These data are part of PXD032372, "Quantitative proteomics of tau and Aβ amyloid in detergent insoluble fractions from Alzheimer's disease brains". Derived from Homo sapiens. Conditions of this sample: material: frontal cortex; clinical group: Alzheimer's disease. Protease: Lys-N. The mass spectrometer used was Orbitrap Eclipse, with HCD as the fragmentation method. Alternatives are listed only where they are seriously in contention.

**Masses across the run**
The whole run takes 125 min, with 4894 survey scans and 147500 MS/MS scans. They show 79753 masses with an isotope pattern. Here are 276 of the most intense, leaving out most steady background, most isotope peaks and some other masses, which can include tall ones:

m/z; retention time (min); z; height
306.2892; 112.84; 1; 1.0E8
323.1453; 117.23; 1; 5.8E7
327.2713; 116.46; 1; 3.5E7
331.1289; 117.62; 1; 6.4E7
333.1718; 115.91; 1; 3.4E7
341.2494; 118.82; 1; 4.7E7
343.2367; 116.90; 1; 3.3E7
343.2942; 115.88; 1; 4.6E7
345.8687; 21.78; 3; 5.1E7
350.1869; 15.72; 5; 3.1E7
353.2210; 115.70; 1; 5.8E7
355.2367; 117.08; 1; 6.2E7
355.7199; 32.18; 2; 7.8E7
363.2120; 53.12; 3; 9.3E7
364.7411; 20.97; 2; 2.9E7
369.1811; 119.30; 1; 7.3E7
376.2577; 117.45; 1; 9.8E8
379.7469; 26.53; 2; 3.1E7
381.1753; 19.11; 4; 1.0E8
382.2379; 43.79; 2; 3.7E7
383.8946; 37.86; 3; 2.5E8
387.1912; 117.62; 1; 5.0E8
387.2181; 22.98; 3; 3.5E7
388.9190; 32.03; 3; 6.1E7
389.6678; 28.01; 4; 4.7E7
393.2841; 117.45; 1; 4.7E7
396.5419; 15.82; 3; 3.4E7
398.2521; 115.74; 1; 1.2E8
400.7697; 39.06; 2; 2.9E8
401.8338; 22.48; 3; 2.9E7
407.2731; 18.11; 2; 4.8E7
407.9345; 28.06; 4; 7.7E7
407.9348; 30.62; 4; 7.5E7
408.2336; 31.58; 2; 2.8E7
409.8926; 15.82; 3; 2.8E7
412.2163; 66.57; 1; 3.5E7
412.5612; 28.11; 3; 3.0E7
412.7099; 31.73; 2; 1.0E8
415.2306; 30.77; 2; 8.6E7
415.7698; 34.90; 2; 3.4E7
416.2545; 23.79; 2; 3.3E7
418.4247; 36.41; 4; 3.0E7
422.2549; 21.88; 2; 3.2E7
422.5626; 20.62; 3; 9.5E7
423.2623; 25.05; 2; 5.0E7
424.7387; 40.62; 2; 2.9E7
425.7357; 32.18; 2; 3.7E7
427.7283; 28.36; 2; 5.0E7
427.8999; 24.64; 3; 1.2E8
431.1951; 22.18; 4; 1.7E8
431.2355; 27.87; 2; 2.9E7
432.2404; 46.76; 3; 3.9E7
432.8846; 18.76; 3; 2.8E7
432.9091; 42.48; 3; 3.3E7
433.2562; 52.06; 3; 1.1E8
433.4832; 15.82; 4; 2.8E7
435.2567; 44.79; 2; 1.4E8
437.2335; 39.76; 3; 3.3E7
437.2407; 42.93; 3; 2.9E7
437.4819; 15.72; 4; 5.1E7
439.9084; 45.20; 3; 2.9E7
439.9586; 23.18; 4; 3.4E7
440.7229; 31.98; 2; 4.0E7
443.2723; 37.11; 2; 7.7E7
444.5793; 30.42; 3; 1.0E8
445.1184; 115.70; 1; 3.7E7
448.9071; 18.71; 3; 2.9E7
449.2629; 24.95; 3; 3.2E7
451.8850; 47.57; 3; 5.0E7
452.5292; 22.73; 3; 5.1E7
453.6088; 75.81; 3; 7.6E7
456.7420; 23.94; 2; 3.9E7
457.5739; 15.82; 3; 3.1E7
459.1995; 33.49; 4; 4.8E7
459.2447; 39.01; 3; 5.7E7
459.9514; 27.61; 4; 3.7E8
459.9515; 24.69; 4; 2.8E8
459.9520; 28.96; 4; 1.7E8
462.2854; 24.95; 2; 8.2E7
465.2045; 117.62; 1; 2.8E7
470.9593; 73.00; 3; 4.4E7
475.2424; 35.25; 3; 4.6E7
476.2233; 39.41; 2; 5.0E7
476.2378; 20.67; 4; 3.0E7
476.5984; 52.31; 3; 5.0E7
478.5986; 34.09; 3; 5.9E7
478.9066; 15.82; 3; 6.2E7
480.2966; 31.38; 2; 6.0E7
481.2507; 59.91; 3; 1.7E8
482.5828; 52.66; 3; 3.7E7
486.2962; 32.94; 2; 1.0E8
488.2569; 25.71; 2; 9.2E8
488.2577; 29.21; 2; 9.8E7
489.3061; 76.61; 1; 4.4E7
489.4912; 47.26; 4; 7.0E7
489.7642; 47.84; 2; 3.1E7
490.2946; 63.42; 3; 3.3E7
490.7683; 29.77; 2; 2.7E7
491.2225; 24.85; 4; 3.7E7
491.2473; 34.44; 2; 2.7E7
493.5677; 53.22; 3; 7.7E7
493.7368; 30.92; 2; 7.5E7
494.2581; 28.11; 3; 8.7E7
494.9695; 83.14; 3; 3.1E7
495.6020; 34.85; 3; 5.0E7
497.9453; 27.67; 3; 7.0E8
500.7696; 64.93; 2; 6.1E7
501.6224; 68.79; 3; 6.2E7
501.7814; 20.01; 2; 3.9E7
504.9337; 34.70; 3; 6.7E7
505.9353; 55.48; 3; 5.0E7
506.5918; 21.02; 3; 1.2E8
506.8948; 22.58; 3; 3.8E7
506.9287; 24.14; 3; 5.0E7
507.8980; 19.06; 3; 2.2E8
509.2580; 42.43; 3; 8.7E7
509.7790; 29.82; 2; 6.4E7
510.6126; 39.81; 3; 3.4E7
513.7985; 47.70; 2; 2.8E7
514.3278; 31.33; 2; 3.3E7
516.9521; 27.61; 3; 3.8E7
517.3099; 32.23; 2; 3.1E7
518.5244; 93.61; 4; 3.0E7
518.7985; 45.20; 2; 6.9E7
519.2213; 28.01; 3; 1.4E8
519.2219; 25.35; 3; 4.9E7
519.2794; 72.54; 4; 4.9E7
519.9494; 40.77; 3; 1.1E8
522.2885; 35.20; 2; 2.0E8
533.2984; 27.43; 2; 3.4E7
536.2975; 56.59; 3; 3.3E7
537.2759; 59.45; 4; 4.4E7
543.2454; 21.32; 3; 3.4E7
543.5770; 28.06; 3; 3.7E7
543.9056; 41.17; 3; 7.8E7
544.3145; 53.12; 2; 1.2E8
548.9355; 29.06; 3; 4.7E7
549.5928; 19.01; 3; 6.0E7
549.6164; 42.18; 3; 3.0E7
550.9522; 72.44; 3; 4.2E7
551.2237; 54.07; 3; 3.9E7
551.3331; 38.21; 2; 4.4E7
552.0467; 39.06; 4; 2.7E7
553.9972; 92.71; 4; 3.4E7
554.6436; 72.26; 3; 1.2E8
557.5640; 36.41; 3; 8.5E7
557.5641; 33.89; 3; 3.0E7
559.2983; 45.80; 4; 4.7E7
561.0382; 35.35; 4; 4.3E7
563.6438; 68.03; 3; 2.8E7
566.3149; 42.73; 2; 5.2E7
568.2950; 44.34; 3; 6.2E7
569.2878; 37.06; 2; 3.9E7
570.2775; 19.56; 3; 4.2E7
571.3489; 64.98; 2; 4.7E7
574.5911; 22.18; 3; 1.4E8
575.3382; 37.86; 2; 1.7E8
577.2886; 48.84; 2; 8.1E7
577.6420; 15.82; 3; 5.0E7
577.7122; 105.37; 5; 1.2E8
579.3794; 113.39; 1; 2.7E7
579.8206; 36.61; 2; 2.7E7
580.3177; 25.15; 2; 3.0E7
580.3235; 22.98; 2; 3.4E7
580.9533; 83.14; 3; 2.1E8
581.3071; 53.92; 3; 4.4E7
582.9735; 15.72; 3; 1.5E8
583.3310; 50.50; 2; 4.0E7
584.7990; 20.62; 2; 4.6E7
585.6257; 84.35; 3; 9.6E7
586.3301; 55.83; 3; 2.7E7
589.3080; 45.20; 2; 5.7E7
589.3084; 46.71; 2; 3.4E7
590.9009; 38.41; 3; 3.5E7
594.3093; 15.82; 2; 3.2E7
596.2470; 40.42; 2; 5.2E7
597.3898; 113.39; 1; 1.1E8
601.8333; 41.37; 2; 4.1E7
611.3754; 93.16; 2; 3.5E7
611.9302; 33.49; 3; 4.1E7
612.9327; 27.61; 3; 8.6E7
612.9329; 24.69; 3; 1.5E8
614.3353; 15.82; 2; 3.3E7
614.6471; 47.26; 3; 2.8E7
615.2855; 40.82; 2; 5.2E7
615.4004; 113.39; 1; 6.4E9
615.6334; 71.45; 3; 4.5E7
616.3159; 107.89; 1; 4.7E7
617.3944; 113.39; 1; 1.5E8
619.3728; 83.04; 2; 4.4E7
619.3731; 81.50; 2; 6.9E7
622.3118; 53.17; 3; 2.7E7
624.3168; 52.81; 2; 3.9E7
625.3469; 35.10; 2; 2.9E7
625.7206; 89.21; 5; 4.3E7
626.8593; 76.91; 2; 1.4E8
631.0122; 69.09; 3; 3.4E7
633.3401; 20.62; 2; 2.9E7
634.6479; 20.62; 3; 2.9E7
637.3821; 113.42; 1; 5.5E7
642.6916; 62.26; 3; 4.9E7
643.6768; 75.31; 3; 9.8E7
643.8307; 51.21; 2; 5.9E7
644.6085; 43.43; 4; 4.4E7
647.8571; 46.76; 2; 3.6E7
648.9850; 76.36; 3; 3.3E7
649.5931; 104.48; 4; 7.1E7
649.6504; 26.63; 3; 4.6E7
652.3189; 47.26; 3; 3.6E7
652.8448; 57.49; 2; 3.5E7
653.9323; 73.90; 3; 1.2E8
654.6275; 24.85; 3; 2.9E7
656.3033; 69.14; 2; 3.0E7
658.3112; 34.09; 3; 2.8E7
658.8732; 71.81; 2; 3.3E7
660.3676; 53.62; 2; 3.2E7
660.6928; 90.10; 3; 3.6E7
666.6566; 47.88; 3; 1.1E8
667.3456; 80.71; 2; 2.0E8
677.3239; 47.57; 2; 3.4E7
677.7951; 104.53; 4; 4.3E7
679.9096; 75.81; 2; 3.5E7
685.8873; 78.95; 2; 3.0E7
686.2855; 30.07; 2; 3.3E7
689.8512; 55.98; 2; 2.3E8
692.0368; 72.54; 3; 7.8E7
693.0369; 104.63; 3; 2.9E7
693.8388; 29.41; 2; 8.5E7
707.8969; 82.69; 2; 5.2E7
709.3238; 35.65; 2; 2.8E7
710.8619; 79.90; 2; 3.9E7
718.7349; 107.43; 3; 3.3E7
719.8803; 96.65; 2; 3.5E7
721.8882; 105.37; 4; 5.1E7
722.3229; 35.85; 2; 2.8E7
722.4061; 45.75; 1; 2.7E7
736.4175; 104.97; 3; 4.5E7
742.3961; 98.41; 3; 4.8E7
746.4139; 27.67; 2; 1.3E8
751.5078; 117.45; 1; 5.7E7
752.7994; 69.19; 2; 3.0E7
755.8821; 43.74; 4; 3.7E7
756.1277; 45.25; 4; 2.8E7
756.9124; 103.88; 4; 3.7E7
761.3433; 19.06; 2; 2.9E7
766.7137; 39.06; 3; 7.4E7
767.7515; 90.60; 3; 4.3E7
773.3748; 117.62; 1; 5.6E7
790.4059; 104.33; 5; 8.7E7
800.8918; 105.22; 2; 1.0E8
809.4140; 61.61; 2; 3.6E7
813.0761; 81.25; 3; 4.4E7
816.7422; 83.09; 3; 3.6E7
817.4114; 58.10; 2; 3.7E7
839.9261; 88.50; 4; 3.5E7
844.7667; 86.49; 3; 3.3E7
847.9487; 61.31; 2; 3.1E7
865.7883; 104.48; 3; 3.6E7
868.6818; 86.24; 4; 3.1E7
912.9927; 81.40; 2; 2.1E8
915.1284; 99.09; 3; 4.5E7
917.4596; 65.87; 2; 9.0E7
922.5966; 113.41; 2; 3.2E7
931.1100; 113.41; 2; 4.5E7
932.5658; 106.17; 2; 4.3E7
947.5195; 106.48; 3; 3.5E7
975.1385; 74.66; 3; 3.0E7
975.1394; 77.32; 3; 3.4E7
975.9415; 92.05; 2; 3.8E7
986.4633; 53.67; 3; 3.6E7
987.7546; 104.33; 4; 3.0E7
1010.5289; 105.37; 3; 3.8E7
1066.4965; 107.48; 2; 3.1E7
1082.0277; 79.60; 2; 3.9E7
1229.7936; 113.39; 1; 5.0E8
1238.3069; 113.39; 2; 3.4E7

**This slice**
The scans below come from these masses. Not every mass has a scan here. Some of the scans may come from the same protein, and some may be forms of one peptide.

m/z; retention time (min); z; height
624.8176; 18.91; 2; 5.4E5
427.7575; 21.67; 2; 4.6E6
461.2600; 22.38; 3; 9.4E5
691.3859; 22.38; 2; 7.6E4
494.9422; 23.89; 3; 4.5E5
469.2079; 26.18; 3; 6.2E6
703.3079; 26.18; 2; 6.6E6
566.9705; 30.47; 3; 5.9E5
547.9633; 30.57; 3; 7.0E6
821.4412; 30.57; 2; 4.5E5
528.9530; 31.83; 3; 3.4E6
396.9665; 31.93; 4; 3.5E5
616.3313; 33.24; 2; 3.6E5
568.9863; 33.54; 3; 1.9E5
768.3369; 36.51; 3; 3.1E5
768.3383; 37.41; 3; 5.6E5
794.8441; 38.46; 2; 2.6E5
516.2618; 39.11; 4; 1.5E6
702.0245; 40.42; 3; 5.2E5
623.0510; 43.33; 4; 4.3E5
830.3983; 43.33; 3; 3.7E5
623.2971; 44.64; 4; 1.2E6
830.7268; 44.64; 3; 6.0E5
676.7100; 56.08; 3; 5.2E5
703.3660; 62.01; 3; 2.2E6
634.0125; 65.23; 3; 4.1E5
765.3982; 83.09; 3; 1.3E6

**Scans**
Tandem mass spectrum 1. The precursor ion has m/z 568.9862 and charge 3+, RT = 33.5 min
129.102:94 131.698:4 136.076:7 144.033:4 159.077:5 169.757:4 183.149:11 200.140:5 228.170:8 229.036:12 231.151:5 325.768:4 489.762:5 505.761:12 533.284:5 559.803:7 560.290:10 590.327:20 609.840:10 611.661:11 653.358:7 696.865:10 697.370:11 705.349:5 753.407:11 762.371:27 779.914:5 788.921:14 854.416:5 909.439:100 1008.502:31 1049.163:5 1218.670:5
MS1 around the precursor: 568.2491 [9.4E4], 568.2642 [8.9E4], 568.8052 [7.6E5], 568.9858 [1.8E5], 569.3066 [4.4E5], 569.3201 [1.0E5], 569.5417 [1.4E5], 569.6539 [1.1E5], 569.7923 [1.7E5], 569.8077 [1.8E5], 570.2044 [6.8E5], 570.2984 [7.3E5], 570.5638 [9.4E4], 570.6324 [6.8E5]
Interpretation: no reliable match

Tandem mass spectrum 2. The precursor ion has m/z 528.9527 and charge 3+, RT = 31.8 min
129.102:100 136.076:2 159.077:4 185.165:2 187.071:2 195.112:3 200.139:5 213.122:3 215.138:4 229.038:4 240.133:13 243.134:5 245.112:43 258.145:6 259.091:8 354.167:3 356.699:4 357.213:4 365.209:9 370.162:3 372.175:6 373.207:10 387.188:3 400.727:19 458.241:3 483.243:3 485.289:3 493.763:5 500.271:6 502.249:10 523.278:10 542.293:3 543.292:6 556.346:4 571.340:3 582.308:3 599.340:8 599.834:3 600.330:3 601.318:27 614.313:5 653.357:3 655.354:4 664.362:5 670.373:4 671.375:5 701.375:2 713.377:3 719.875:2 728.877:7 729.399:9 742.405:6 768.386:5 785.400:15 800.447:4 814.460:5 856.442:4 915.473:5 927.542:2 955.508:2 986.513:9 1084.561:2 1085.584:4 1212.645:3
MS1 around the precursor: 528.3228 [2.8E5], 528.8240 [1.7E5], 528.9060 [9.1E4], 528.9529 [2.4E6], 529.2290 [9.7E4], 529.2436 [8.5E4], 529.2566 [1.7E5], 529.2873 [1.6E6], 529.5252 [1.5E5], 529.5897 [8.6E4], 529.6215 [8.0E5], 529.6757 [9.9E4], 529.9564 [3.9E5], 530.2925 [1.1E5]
Interpretation: KEELVADAKVEKPE - 99%
Source protein: Neurofilament medium polypeptide (NEFM, P07197)
Interpreted peaks: 245.112 y2, 373.207 y3, 502.249 y4, 601.318 y5, 365.209 y6++, 800.447 y7, 400.727 y7++, 915.473 y8, 458.241 y8++, 986.513 y9, 493.763 y9++, 1085.584 y10, 543.292 y10++, 599.834 y11++, 664.362 y12++, 728.877 y13++, 258.145 b2, 387.188 b3, 500.271 b4, 599.340 b5, 670.373 b6, 785.400 b7, 856.442 b8, 1212.645 b11, 356.699 y6-NH3++, 655.354 y12-H2O++, 719.875 y13-H2O++, 240.133 b2-H2O, 370.162 b3-NH3, 483.243 b4-NH3, 582.308 b5-NH3, 653.357 b6-NH3, 768.386 b7-NH3, 571.340 a5, 523.278 prec-NH3+++, 159.077 internal AD-CO, 187.071 internal AD, 200.139 internal AK, 215.138 internal EL-CO, 243.134 internal EL, 259.091 internal EE, 354.167 internal EEL-H2O, 357.213 internal KVE, 372.175 internal EEL, 600.330 y11++ M+1

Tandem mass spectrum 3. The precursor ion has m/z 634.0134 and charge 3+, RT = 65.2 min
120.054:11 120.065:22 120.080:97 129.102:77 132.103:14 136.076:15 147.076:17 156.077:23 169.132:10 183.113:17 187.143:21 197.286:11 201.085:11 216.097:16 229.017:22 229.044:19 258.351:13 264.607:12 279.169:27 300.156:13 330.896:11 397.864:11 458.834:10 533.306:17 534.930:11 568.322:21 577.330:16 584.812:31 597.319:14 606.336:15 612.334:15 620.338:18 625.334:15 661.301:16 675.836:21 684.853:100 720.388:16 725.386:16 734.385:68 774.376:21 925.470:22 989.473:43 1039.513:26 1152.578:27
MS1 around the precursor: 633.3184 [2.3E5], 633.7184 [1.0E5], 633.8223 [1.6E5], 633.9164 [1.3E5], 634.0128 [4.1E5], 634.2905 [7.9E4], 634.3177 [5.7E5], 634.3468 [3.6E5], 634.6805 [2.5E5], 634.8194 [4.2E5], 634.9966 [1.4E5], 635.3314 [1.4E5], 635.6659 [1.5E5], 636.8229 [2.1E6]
Interpretation: KAESPVKEEAVAEVVTIT - 90%
Source protein: Neurofilament medium polypeptide (NEFM, P07197)
Interpreted peaks: 120.065 y1, 612.334 b6, 584.812 b11++, 684.853 b13++, 734.385 b14++, 183.113 b2-NH3, 725.386 b14-H2O++, 300.156 internal EAV

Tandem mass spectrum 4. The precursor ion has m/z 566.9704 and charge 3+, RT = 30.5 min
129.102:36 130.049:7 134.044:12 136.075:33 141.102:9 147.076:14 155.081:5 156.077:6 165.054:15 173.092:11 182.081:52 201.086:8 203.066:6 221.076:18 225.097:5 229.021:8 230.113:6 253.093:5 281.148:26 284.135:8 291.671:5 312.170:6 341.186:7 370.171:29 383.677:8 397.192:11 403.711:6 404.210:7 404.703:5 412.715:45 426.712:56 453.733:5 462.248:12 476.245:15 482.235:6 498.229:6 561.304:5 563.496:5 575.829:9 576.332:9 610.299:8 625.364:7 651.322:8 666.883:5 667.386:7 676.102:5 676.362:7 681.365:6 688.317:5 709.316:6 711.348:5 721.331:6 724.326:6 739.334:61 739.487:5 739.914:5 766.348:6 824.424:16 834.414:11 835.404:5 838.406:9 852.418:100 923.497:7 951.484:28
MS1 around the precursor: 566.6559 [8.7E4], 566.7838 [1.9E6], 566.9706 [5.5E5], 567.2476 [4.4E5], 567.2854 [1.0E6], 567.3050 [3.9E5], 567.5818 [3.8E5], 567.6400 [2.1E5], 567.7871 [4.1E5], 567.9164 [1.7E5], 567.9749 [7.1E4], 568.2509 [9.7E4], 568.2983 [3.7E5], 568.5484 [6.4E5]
Interpretation: KVTSH(cam)AIVKEVTQSD - 35%; alternatively something unlisted - 65%
Source protein: Neurofilament medium polypeptide (NEFM, P07197), if the peptide is right
Interpreted peaks: 134.044 y1, 221.076 y2, 681.365 b6, 341.186 b6++, 575.829 b10++, 625.364 b11++, 739.914 b13++, 203.066 y2-H2O, 666.883 b12-H2O++, 576.332 b10++ M+1, 667.386 b12-H2O++ M+1

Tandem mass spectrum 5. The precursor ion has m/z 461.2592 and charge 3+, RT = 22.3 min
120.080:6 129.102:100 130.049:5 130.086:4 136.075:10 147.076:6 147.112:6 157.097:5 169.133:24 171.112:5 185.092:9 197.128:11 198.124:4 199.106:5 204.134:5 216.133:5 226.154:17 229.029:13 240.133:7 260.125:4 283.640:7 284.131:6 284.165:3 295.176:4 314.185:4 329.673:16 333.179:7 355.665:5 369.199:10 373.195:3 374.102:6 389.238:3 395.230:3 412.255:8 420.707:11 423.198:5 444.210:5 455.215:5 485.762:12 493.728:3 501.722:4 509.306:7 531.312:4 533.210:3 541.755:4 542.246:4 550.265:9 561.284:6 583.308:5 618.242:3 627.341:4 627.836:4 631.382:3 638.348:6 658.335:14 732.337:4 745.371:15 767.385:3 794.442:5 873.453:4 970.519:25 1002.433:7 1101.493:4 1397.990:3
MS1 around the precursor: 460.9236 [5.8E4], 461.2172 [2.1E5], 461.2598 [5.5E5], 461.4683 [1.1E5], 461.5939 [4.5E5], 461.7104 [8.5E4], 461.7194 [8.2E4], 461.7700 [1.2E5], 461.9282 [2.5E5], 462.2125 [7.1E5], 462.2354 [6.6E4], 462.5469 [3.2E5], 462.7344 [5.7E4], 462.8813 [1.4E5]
Interpretation: KSPVPKSPVEEKG - 99%
Source protein: Neurofilament medium polypeptide (NEFM, P07197)
Interpreted peaks: 204.134 y2, 333.179 y3, 561.284 y5, 658.335 y6, 329.673 y6++, 745.371 y7, 373.195 y7++, 873.453 y8, 970.519 y9, 485.762 y9++, 627.341 y12++, 216.133 b2, 157.097 b3++, 412.255 b4, 509.306 b5, 444.210 y4-H2O, 198.124 b2-H2O, 199.106 b2-NH3, 295.176 b3-H2O, 395.230 b4-NH3, 455.215 internal PVEE, 583.308 internal PVEEK, 638.348 internal PKSPVE

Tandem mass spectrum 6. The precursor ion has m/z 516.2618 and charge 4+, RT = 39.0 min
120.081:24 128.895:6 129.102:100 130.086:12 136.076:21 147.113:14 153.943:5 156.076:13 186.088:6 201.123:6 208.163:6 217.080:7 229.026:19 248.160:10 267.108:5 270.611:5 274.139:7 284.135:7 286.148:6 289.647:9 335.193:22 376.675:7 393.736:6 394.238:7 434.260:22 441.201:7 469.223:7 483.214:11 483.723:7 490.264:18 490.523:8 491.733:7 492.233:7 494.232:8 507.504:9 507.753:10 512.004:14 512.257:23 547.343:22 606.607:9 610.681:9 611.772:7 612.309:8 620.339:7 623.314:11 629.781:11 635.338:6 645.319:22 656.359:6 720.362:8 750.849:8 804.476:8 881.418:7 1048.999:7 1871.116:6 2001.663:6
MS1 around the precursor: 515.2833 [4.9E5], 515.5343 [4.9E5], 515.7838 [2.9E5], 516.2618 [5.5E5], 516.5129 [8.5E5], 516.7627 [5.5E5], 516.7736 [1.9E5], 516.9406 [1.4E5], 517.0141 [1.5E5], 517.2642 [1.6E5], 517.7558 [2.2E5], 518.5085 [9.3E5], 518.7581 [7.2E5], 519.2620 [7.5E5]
Interpretation: KVEEHEETFEEKLVSTK - 99%
Source protein: Neurofilament medium polypeptide (NEFM, P07197)
Interpreted peaks: 147.113 y1, 248.160 y2, 335.193 y3, 434.260 y4, 547.343 y5, 804.476 y7, 720.362 y12++, 645.319 y16+++, 623.314 b5, 376.675 b6++, 441.201 b7++, 491.733 b8++, 629.781 b10++, 129.102 y1-H2O, 130.086 y1-NH3, 393.736 y7-H2O++, 394.238 y7-NH3++, 469.223 b4-NH3, 483.214 b8-NH3++, 512.004 prec-NH3++++, 120.081 imm(F), 492.233 b8++ M+1, 512.257 prec-NH3++++ M+1

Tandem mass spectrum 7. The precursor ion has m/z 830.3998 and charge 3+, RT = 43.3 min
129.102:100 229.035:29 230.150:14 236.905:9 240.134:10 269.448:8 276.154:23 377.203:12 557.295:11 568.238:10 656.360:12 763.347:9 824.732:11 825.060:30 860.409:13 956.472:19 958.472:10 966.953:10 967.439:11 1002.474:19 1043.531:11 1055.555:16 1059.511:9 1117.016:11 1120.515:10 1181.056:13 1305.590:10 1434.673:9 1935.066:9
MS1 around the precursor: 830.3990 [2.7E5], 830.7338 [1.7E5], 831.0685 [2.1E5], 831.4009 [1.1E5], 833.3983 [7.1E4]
Interpretation: KEDIAVNGEVEGKEEVEQETKE - 99%
Source protein: Neurofilament medium polypeptide (NEFM, P07197)
Interpreted peaks: 276.154 y2, 377.203 y3, 763.347 y6, 1120.515 y9, 1434.673 y12, 860.409 y15++, 966.953 y17++, 1002.474 y18++, 1181.056 y21++, 557.295 b5, 656.360 b6, 956.472 b9, 1055.555 b10, 240.134 b2-H2O, 230.150 a2, 824.732 prec-NH3+++, 825.060 prec-NH3+++ M+1

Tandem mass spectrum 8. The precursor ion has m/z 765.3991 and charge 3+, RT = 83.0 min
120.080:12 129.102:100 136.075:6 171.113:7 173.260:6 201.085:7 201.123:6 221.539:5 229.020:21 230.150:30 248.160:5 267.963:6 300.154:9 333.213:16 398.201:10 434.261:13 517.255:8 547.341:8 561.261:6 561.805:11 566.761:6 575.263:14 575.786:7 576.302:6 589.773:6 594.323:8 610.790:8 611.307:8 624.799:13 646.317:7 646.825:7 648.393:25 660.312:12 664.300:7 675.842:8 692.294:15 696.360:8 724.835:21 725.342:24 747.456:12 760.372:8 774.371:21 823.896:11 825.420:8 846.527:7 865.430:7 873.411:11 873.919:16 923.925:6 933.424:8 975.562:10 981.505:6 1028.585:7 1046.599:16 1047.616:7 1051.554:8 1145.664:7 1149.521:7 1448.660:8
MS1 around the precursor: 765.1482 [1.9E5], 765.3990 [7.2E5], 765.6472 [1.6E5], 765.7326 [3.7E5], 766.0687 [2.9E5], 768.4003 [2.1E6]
Interpretation: KAES(ph)PVKEEAVAEVVTITKSV - 95%
Source protein: Neurofilament medium polypeptide (NEFM, P07197)
Interpreted peaks: 333.213 y3, 434.261 y4, 547.341 y5, 648.393 y6, 747.456 y7, 846.527 y8, 975.562 y9, 1046.599 y10, 1145.664 y11, 692.294 b6, 1149.521 b10, 575.263 b10++, 624.799 b11++, 660.312 b12++, 1448.660 b13, 724.835 b13++, 774.371 b14++, 823.896 b15++, 981.505 b18++, 1028.585 y10-H2O, 398.201 b4-H3PO4, 594.323 b6-H3PO4, 1051.554 b10-H3PO4, 566.761 b10-NH3++, 675.842 b13-H3PO4++, 865.430 b16-H2O++, 664.300 a6, 171.113 internal AV, 201.085 internal AE, 201.123 internal VT, 230.150 internal TK, 300.154 internal EAV, 725.342 b13++ M+1

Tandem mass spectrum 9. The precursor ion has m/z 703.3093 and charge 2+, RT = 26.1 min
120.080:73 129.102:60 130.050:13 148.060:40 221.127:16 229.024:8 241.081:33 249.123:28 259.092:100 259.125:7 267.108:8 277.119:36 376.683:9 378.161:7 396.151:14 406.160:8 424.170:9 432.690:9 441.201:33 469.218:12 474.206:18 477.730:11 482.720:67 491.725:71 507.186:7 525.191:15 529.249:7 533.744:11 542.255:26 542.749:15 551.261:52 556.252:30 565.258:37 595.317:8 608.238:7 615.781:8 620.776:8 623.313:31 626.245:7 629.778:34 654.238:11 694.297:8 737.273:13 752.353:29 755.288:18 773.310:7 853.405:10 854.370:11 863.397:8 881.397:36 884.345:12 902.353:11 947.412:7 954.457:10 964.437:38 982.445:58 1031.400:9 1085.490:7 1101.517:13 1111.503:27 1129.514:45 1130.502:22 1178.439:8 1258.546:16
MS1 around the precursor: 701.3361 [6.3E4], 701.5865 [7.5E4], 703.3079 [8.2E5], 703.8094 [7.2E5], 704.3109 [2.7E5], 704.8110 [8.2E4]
Compared with scan 6, the neutral mass is about 656.41 Da lighter. Recurring here: that scan's b5, b6++, b7++, b8++ and b10++. Moved by the same mass: scan 6's y7 to 148.060 (y1 here).
Interpretation: KVEEHEETFEE - 99%
Source protein: Neurofilament medium polypeptide (NEFM, P07197)
Interpreted peaks: 148.060 y1, 424.170 y3, 1178.439 y9, 623.313 b5, 752.353 b6, 376.683 b6++, 881.397 b7, 441.201 b7++, 982.445 b8, 491.725 b8++, 1129.514 b9, 565.258 b9++, 1258.546 b10, 629.778 b10++, 130.050 y1-H2O, 259.092 y2-H2O, 406.160 y3-H2O, 902.353 y7-H2O, 1031.400 y8-H2O, 863.397 b7-H2O, 432.690 b7-NH3++, 964.437 b8-H2O, 482.720 b8-H2O++, 1111.503 b9-H2O, 556.252 b9-H2O++, 620.776 b10-H2O++, 595.317 a5, 853.405 a7, 1101.517 a9, 694.297 prec-H2O++, 221.127 internal TF-CO, 249.123 internal TF, 267.108 internal EH, 277.119 internal FE, 396.151 internal EEH, 525.191 internal EEHE, 120.080 imm(F)

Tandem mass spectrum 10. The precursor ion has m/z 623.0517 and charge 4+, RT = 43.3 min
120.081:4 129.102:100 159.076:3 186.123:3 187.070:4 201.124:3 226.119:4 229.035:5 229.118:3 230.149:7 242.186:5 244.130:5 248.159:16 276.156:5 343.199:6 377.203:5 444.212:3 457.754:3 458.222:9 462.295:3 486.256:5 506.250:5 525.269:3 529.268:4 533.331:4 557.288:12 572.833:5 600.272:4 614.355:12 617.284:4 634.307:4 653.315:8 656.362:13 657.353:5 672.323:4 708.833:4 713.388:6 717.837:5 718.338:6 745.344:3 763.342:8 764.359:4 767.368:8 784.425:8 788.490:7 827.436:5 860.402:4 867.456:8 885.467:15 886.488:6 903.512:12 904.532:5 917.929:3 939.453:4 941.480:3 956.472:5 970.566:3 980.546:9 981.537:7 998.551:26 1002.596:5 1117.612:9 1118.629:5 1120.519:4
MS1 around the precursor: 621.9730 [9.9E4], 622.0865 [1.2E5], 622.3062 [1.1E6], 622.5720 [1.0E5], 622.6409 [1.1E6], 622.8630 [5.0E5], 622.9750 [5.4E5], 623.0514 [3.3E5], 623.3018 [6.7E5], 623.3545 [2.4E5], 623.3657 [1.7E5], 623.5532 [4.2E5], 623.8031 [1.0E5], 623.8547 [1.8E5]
The same neutral mass as scan 7, in a different charge state and at about the same time. Shared peaks include that scan's b5, b6, b9, y2, y3, y6 and y15++.
Interpretation: KEDIAVNGEVEGKEEVEQETKE - 99%
Source protein: Neurofilament medium polypeptide (NEFM, P07197)
Interpreted peaks: 276.156 y2, 377.203 y3, 506.250 y4, 634.307 y5, 763.342 y6, 653.315 y11++, 717.837 y12++, 767.368 y13++, 860.402 y15++, 486.256 b4, 557.288 b5, 656.362 b6, 827.436 b8, 956.472 b9, 617.284 y5-NH3, 745.344 y6-H2O, 708.833 y12-H2O++, 939.453 b9-NH3, 230.149 a2, 444.212 internal EGKE, 718.338 y12++ M+1

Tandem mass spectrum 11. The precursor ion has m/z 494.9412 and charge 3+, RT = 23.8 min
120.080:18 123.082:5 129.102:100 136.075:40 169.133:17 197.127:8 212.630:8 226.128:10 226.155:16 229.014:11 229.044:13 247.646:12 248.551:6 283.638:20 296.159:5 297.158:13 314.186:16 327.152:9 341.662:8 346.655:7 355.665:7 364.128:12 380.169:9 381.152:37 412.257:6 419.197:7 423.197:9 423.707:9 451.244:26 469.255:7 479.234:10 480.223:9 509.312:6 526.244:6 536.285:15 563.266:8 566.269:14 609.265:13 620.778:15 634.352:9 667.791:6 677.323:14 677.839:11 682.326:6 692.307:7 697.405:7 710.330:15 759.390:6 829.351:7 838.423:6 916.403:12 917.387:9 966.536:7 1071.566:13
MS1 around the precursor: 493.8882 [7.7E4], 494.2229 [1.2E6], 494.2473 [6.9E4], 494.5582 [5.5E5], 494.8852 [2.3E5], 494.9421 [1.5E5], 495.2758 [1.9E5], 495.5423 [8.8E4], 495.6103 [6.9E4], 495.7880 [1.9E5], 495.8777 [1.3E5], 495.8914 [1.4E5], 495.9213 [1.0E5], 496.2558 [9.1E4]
Interpretation: KSPVPKSPVEEAKS - 90%
Source protein: Neurofilament medium polypeptide (NEFM, P07197)
Interpreted peaks: 563.266 y5, 759.390 y7, 423.707 y8++, 1071.566 y10, 536.285 y10++, 634.352 y12++, 412.257 b4, 509.312 b5, 296.159 b3-NH3

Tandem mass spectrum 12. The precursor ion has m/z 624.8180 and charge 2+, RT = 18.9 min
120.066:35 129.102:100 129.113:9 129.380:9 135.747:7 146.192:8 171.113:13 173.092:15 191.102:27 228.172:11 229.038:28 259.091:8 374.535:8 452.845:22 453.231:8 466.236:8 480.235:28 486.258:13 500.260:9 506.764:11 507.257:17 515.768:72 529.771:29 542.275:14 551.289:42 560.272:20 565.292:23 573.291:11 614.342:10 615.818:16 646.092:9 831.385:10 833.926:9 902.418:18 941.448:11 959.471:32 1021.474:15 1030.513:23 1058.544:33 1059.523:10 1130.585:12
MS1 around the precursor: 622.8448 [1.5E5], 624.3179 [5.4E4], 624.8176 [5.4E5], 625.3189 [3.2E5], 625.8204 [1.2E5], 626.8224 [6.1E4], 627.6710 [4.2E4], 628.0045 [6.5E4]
Interpretation: KVEEKSEEVAT - 99%
Source protein: Neurofilament medium polypeptide (NEFM, P07197)
Interpreted peaks: 120.066 y1, 191.102 y2, 1021.474 y9, 228.172 b2, 486.258 b4, 614.342 b5, 959.471 b8, 480.235 b8++, 1058.544 b9, 529.771 b9++, 565.292 b10++, 173.092 y2-H2O, 941.448 b8-H2O, 615.818 prec-H2O++

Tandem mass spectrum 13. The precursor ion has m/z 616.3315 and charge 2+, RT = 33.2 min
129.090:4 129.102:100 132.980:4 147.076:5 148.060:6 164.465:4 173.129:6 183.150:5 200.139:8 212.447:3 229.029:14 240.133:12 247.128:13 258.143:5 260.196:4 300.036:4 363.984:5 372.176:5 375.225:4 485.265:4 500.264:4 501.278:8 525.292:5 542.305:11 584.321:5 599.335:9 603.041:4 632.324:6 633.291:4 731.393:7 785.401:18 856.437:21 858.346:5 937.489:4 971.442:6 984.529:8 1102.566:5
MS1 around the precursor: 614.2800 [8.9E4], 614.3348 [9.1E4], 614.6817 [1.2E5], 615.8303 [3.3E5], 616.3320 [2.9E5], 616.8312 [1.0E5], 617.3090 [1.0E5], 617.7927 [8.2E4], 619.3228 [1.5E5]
Interpretation: KEELVADAKVE at M+1 - 99%
Source protein: Neurofilament medium polypeptide (NEFM, P07197)
Interpreted peaks: 148.060 y1, 247.128 y2, 375.225 y3, 632.324 y6, 731.393 y7, 1102.566 y10, 258.143 b2, 500.264 b4, 599.335 b5, 785.401 b7, 856.437 b8, 984.529 b9, 542.305 b10++, 240.133 b2-H2O, 372.176 internal EEL

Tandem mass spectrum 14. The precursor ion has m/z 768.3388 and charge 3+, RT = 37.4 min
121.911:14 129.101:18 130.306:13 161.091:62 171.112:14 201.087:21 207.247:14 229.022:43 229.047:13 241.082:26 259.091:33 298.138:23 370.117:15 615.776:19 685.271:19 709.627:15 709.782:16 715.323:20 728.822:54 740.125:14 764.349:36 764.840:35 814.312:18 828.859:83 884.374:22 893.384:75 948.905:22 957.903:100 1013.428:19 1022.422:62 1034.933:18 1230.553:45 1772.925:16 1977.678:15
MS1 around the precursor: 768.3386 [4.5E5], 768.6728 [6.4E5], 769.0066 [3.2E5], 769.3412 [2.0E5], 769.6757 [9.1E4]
Interpretation: KE(cam)AAEEKEEEPEAEEEEVAA - 15%; alternatively KEAAE(cam)EKEEEPEAEEEEVAA - 10%; alternatively KEAAEE(cam)KEEEPEAEEEEVAA - 10%; alternatively something unlisted - 65%
Too few site-determining ions to place the modification firmly.
Source protein: Neurofilament medium polypeptide (NEFM, P07197), if the peptide is right
Interpreted peaks, assuming the first: 161.091 y2, 715.323 b6, 1230.553 b10, 615.776 b10++, 728.822 b12++, 828.859 b14++, 893.384 b15++, 957.903 b16++, 1022.422 b17++, 298.138 b2-NH3, 884.374 b15-H2O++, 948.905 b16-H2O++, 1013.428 b17-H2O++, 171.112 internal VA, 201.087 internal AE, 241.082 internal EE-H2O, 259.091 internal EE

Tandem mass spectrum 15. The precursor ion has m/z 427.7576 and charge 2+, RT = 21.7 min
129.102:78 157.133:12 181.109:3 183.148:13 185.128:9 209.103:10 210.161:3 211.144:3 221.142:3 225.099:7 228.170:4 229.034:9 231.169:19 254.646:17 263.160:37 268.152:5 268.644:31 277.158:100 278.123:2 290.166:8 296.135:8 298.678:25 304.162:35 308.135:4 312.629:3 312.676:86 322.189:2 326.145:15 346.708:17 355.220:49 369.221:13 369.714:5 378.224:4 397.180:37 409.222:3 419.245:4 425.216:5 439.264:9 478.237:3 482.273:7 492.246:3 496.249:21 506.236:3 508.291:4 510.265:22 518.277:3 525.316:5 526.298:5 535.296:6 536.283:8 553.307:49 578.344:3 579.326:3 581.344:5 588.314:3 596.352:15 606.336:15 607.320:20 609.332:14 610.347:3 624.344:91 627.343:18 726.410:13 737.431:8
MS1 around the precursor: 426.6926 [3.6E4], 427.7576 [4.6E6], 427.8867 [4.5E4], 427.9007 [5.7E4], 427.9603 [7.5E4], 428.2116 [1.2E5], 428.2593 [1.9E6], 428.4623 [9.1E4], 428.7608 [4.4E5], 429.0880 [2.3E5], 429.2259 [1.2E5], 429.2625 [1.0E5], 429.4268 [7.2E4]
Interpretation: KVTSHAIV - 99%
Source protein: Neurofilament medium polypeptide (NEFM, P07197)
Interpreted peaks: 231.169 y2, 439.264 y4, 526.298 y5, 627.343 y6, 726.410 y7, 228.170 b2, 553.307 b5, 277.158 b5++, 624.344 b6, 312.676 b6++, 737.431 b7, 369.221 b7++, 508.291 y5-H2O, 254.646 y5-H2O++, 609.332 y6-H2O, 210.161 b2-H2O, 211.144 b2-NH3, 535.296 b5-H2O, 536.283 b5-NH3, 268.152 b5-H2O++, 268.644 b5-NH3++, 606.336 b6-H2O, 607.320 b6-NH3, 304.162 b6-NH3++, 525.316 a5, 596.352 a6, 419.245 prec-NH3++, 157.133 internal AI-CO, 181.109 internal HA-CO, 185.128 internal AI, 209.103 internal HA, 225.099 internal SH, 278.123 internal SHA-H2O, 296.135 internal SHA, 308.135 internal TSH-H2O, 322.189 internal HAI, 326.145 internal TSH, 397.180 internal TSHA, 425.216 internal VTSH

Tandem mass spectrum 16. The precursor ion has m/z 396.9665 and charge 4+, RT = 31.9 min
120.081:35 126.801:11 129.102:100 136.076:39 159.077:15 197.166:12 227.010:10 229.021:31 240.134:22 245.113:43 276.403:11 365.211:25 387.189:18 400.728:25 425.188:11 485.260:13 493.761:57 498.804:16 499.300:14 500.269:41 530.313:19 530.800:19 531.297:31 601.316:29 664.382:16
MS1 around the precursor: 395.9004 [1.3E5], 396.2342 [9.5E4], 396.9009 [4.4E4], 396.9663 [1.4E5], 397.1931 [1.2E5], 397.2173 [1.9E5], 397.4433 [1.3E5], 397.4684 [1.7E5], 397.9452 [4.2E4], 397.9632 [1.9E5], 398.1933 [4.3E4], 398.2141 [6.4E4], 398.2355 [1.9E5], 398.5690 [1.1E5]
The same neutral mass as scan 2, in a different charge state and at about the same time. The peaks in common include scan 2's b3, b4, y2, y5, y6++, y7++ and y9++.
Interpretation: KEELVADAKVEKPE - 99%
Source protein: Neurofilament medium polypeptide (NEFM, P07197)
Interpreted peaks: 245.113 y2, 601.316 y5, 365.211 y6++, 400.728 y7++, 493.761 y9++, 387.189 b3, 500.269 b4, 240.134 b2-H2O

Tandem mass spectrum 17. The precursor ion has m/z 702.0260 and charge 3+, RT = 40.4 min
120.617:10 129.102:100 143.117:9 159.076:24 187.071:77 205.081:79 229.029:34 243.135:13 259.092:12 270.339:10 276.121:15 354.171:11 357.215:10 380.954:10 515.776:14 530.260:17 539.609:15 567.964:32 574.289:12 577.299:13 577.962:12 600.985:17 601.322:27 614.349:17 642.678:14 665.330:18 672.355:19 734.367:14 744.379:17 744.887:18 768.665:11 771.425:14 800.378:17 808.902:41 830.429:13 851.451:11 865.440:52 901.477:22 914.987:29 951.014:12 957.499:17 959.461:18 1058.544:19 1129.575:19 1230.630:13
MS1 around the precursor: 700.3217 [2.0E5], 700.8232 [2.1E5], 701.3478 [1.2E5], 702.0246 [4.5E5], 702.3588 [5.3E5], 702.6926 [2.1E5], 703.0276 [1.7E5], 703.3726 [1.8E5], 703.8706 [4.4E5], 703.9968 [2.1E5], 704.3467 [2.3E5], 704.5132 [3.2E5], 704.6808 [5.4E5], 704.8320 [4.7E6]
Relative to scan 12, this peptide measures about 855.43 Da heavier. Shared peaks include scan 12's b5, b8 and b9.
Interpretation: KVEEKSEEVATKEELVADA - 99%
Source protein: Neurofilament medium polypeptide (NEFM, P07197)
Interpreted peaks: 205.081 y2, 276.121 y3, 357.215 b3, 614.349 b5, 830.429 b7, 959.461 b8, 1058.544 b9, 1129.575 b10, 1230.630 b11, 744.379 b13++, 808.902 b14++, 865.440 b15++, 914.987 b16++, 187.071 y2-H2O, 957.499 y9-H2O, 800.378 b14-NH3++, 243.135 internal EL, 259.092 internal EE, 744.887 b13++ M+1

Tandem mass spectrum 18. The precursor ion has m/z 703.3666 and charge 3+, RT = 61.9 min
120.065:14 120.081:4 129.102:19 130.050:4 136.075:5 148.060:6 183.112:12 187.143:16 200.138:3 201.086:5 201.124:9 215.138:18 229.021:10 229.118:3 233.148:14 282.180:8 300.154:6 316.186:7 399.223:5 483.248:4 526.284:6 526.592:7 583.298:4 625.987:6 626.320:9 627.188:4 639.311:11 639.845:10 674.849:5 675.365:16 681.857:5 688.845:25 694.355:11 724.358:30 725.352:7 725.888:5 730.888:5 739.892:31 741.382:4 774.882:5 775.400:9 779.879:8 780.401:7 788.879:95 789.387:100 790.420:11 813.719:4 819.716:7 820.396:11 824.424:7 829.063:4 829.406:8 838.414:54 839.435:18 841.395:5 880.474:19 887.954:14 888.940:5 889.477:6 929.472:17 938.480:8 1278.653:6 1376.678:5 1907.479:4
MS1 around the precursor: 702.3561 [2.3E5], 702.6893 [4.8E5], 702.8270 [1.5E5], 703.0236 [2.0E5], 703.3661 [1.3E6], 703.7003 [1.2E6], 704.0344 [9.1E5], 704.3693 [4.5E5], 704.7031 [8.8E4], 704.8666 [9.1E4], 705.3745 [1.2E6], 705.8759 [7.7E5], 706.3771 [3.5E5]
Compared with scan 3, the neutral mass is about 208.06 Da heavier. Shared peaks include that scan's y1. Moved by the same mass, divided by the ion's charge: that scan's b6 to 820.396 (b7 here), b11++ to 688.845 (b12++ here), b13++ to 788.879 (b14++ here), b14++ to 838.414 (b15++ here).
Interpretation: KKAES(ph)PVKEEAVAEVVTIT - 85%; alternatively something unlisted - 15%
Source protein: Neurofilament medium polypeptide (NEFM, P07197)
Interpreted peaks: 120.065 y1, 233.148 y2, 129.102 b2++, 820.396 b7, 639.311 b11++, 1376.678 b12, 688.845 b12++, 724.358 b13++, 788.879 b14++, 838.414 b15++, 887.954 b16++, 938.480 b17++, 215.138 y2-H2O, 316.186 y3-H2O, 639.845 b12-H3PO4++, 675.365 b13-H3PO4++, 739.892 b14-H3PO4++, 779.879 b14-H2O++, 829.406 b15-H2O++, 889.477 b17-H3PO4++, 929.472 b17-H2O++, 183.112 internal VT-H2O, 200.138 internal KA, 201.086 internal AE, 201.124 internal VT, 229.118 internal EV, 300.154 internal EAV, 399.223 internal VAEV, 789.387 b14++ M+1

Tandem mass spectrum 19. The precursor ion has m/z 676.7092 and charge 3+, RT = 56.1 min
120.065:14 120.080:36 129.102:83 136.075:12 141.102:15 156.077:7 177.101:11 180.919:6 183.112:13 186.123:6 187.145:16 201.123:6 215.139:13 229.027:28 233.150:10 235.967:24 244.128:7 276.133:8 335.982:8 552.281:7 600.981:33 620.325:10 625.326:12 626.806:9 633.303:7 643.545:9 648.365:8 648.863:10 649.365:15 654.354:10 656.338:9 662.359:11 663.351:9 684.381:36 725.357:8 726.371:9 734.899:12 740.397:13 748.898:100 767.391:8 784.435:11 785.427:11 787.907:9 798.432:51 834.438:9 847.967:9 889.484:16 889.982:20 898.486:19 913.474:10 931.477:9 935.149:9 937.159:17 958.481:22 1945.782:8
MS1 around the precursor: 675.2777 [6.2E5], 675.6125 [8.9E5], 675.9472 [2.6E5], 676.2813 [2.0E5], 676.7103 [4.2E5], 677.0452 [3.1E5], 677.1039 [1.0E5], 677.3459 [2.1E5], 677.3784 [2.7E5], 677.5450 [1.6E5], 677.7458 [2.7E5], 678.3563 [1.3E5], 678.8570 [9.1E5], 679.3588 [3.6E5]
Relative to scan 18, the neutral mass is about 79.97 Da lighter. The peaks in common include scan 18's b2++, y1 and y2. Shifted by that mass, divided by the ion's charge: that scan's b12++ to 648.863, b13++ to 684.381, b14++ to 748.898, b15++ to 798.432, b16++ to 847.967.
Interpretation: KKAESPVKEEAVAEVVTIT - 90%
Source protein: Neurofilament medium polypeptide (NEFM, P07197)
Interpreted peaks: 120.065 y1, 233.150 y2, 129.102 b2++, 648.863 b12++, 684.381 b13++, 748.898 b14++, 798.432 b15++, 847.967 b16++, 898.486 b17++, 215.139 y2-H2O, 740.397 b14-NH3++, 889.484 b17-H2O++, 889.982 b17-NH3++, 183.112 internal VT-H2O, 201.123 internal VT, 649.365 b12++ M+1

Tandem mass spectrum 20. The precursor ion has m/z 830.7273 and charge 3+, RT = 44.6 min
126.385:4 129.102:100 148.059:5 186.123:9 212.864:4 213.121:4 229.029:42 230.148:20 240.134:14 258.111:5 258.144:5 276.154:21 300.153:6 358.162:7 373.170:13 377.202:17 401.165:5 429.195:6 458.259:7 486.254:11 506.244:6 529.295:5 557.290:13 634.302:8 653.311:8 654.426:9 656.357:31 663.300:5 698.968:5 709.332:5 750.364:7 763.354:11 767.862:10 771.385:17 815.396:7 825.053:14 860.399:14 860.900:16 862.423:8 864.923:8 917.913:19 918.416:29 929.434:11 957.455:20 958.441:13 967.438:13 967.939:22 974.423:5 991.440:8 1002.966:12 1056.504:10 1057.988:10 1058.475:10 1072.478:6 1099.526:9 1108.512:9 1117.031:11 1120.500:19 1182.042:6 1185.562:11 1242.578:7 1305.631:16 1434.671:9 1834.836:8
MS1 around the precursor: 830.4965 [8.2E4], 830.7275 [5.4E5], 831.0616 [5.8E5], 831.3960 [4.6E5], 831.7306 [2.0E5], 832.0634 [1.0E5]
Compared with scan 10, this peptide measures about 0.98 Da heavier. Shared peaks include that scan's b6, y2, y3, y4, y5, y6, y11++ and y15++. Shifted by that mass: scan 10's b9 to 957.455.
Interpretation: KEDIAVN(deam)GEVEGKEEVEQETKE - 99%
Source protein: Neurofilament medium polypeptide (NEFM, P07197)
Interpreted peaks: 148.059 y1, 276.154 y2, 377.202 y3, 506.244 y4, 634.302 y5, 763.354 y6, 862.423 y7, 991.440 y8, 1120.500 y9, 1305.631 y11, 653.311 y11++, 1434.671 y12, 860.399 y15++, 1834.836 y16, 917.913 y16++, 967.438 y17++, 1002.966 y18++, 1117.031 y20++, 258.144 b2, 373.170 b3, 486.254 b4, 557.290 b5, 656.357 b6, 771.385 b7, 957.455 b9, 1056.504 b10, 1185.562 b11, 1242.578 b12, 750.364 b14++, 974.423 y8-NH3, 958.441 y17-H2O++, 1108.512 y20-NH3++, 240.134 b2-H2O, 230.148 a2, 458.259 a4, 529.295 a5, 825.053 prec-NH3+++, 186.123 internal GK, 300.153 internal DIA, 358.162 internal EDI, 401.165 internal VN(deam)GE, 429.195 internal EDIA, 860.900 y15++ M+1, 918.416 y16++ M+1, 967.939 y17++ M+1

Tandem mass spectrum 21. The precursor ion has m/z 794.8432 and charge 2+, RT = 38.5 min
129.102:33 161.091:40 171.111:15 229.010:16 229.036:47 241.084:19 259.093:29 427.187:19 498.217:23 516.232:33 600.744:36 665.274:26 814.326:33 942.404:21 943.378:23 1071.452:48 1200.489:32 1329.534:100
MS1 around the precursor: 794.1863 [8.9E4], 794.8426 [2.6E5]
Interpretation: KEEEPEAEEEEVAA - 90%
Source protein: Neurofilament medium polypeptide (NEFM, P07197)
Interpreted peaks: 161.091 y2, 516.232 b4, 942.404 b8, 1071.452 b9, 1200.489 b10, 600.744 b10++, 1329.534 b11, 665.274 b11++, 498.217 b4-H2O, 241.084 internal EE-H2O, 259.093 internal EE

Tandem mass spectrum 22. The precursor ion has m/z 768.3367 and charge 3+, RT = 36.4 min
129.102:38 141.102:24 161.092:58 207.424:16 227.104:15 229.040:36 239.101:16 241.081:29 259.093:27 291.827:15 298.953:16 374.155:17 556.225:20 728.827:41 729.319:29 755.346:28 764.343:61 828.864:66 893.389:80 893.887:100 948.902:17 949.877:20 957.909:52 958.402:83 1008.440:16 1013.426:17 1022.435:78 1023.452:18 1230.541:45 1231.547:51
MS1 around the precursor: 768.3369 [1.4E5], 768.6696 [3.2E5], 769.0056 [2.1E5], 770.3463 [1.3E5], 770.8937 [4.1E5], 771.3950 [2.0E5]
Interpretation: none found

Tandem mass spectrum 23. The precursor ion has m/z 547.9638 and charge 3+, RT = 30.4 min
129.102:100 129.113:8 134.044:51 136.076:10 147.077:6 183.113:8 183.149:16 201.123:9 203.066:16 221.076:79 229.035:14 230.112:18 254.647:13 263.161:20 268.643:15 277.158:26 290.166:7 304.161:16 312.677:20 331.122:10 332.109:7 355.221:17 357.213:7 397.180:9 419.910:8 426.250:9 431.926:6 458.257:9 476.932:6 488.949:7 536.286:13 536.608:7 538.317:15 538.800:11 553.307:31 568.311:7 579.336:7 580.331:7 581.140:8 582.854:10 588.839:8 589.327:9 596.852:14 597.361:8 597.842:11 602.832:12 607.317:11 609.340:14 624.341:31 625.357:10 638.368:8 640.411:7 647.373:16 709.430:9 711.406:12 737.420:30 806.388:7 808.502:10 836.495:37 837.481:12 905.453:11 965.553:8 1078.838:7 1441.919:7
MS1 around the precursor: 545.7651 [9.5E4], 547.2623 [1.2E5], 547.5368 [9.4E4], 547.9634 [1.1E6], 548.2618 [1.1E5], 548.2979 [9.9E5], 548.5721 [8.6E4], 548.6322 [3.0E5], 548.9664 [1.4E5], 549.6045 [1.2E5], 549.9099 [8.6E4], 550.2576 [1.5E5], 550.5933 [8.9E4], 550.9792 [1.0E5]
Compared with scan 15, the neutral mass is about 787.37 Da heavier. Recurring here: scan 15's b5, b5++, b6, b6++ and b7.
Interpretation: KVTSHAIVKEVTQSD - 99%
Source protein: Neurofilament medium polypeptide (NEFM, P07197)
Interpreted peaks: 134.044 y1, 221.076 y2, 806.388 y7, 905.453 y8, 553.307 b5, 277.158 b5++, 624.341 b6, 312.677 b6++, 737.420 b7, 836.495 b8, 596.852 b11++, 647.373 b12++, 711.406 b13++, 203.066 y2-H2O, 331.122 y3-H2O, 332.109 y3-NH3, 536.286 b5-NH3, 268.643 b5-NH3++, 607.317 b6-NH3, 304.161 b6-NH3++, 538.317 b10-H2O++, 538.800 b10-NH3++, 638.368 b12-H2O++, 709.430 a7, 808.502 a8, 183.113 internal VT-H2O, 201.123 internal VT, 230.112 internal TQ, 357.213 internal VKE, 397.180 internal TSHA, 458.257 internal KEVT

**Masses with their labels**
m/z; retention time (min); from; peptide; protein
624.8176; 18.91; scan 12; KVEEKSEEVAT; NEFM
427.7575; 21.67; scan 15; KVTSHAIV; NEFM
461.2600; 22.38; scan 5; KSPVPKSPVEEKG; NEFM
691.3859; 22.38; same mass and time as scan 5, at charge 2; KSPVPKSPVEEKG; NEFM
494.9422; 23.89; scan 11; KSPVPKSPVEEAKS; NEFM
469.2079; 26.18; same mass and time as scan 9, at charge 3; KVEEHEETFEE; NEFM
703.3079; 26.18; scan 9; KVEEHEETFEE; NEFM
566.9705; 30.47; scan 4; KVTSH(cam)AIVKEVTQSD (only a guess); NEFM, if the peptide is right
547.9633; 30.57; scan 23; KVTSHAIVKEVTQSD; NEFM
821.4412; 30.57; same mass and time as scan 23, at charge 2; KVTSHAIVKEVTQSD; NEFM
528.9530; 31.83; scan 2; KEELVADAKVEKPE; NEFM
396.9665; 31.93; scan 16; KEELVADAKVEKPE; NEFM
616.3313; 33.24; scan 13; KEELVADAKVE at M+1; NEFM
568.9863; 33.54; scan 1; unknown; -
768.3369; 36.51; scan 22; unknown; -
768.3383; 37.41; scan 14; KE(cam)AAEEKEEEPEAEEEEVAA (only a guess); NEFM, if the peptide is right
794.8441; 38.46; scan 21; KEEEPEAEEEEVAA; NEFM
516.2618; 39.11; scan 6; KVEEHEETFEEKLVSTK; NEFM
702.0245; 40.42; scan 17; KVEEKSEEVATKEELVADA; NEFM
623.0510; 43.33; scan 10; KEDIAVNGEVEGKEEVEQETKE; NEFM
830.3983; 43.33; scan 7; KEDIAVNGEVEGKEEVEQETKE; NEFM
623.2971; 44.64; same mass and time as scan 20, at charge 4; KEDIAVN(deam)GEVEGKEEVEQETKE; NEFM
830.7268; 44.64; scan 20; KEDIAVN(deam)GEVEGKEEVEQETKE; NEFM
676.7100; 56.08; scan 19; KKAESPVKEEAVAEVVTIT; NEFM
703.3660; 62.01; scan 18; KKAES(ph)PVKEEAVAEVVTIT; NEFM
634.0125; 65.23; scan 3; KAESPVKEEAVAEVVTIT; NEFM
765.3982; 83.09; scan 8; KAES(ph)PVKEEAVAEVVTITKSV; NEFM

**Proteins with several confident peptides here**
- Scans 2, 3, 5, 6, 7, 8, 9, 10, 11, 12, 13, 15, 16, 17, 18, 19, 20, 21 and 23: 15 peptides of Neurofilament medium polypeptide (NEFM, P07197). These scans cover residues 495-508, 587-611, 614-626, 679-692, 732-753, 797-818, 882-898 and 902-916 of its 916 residues. Scans 4 and 14 may belong here too.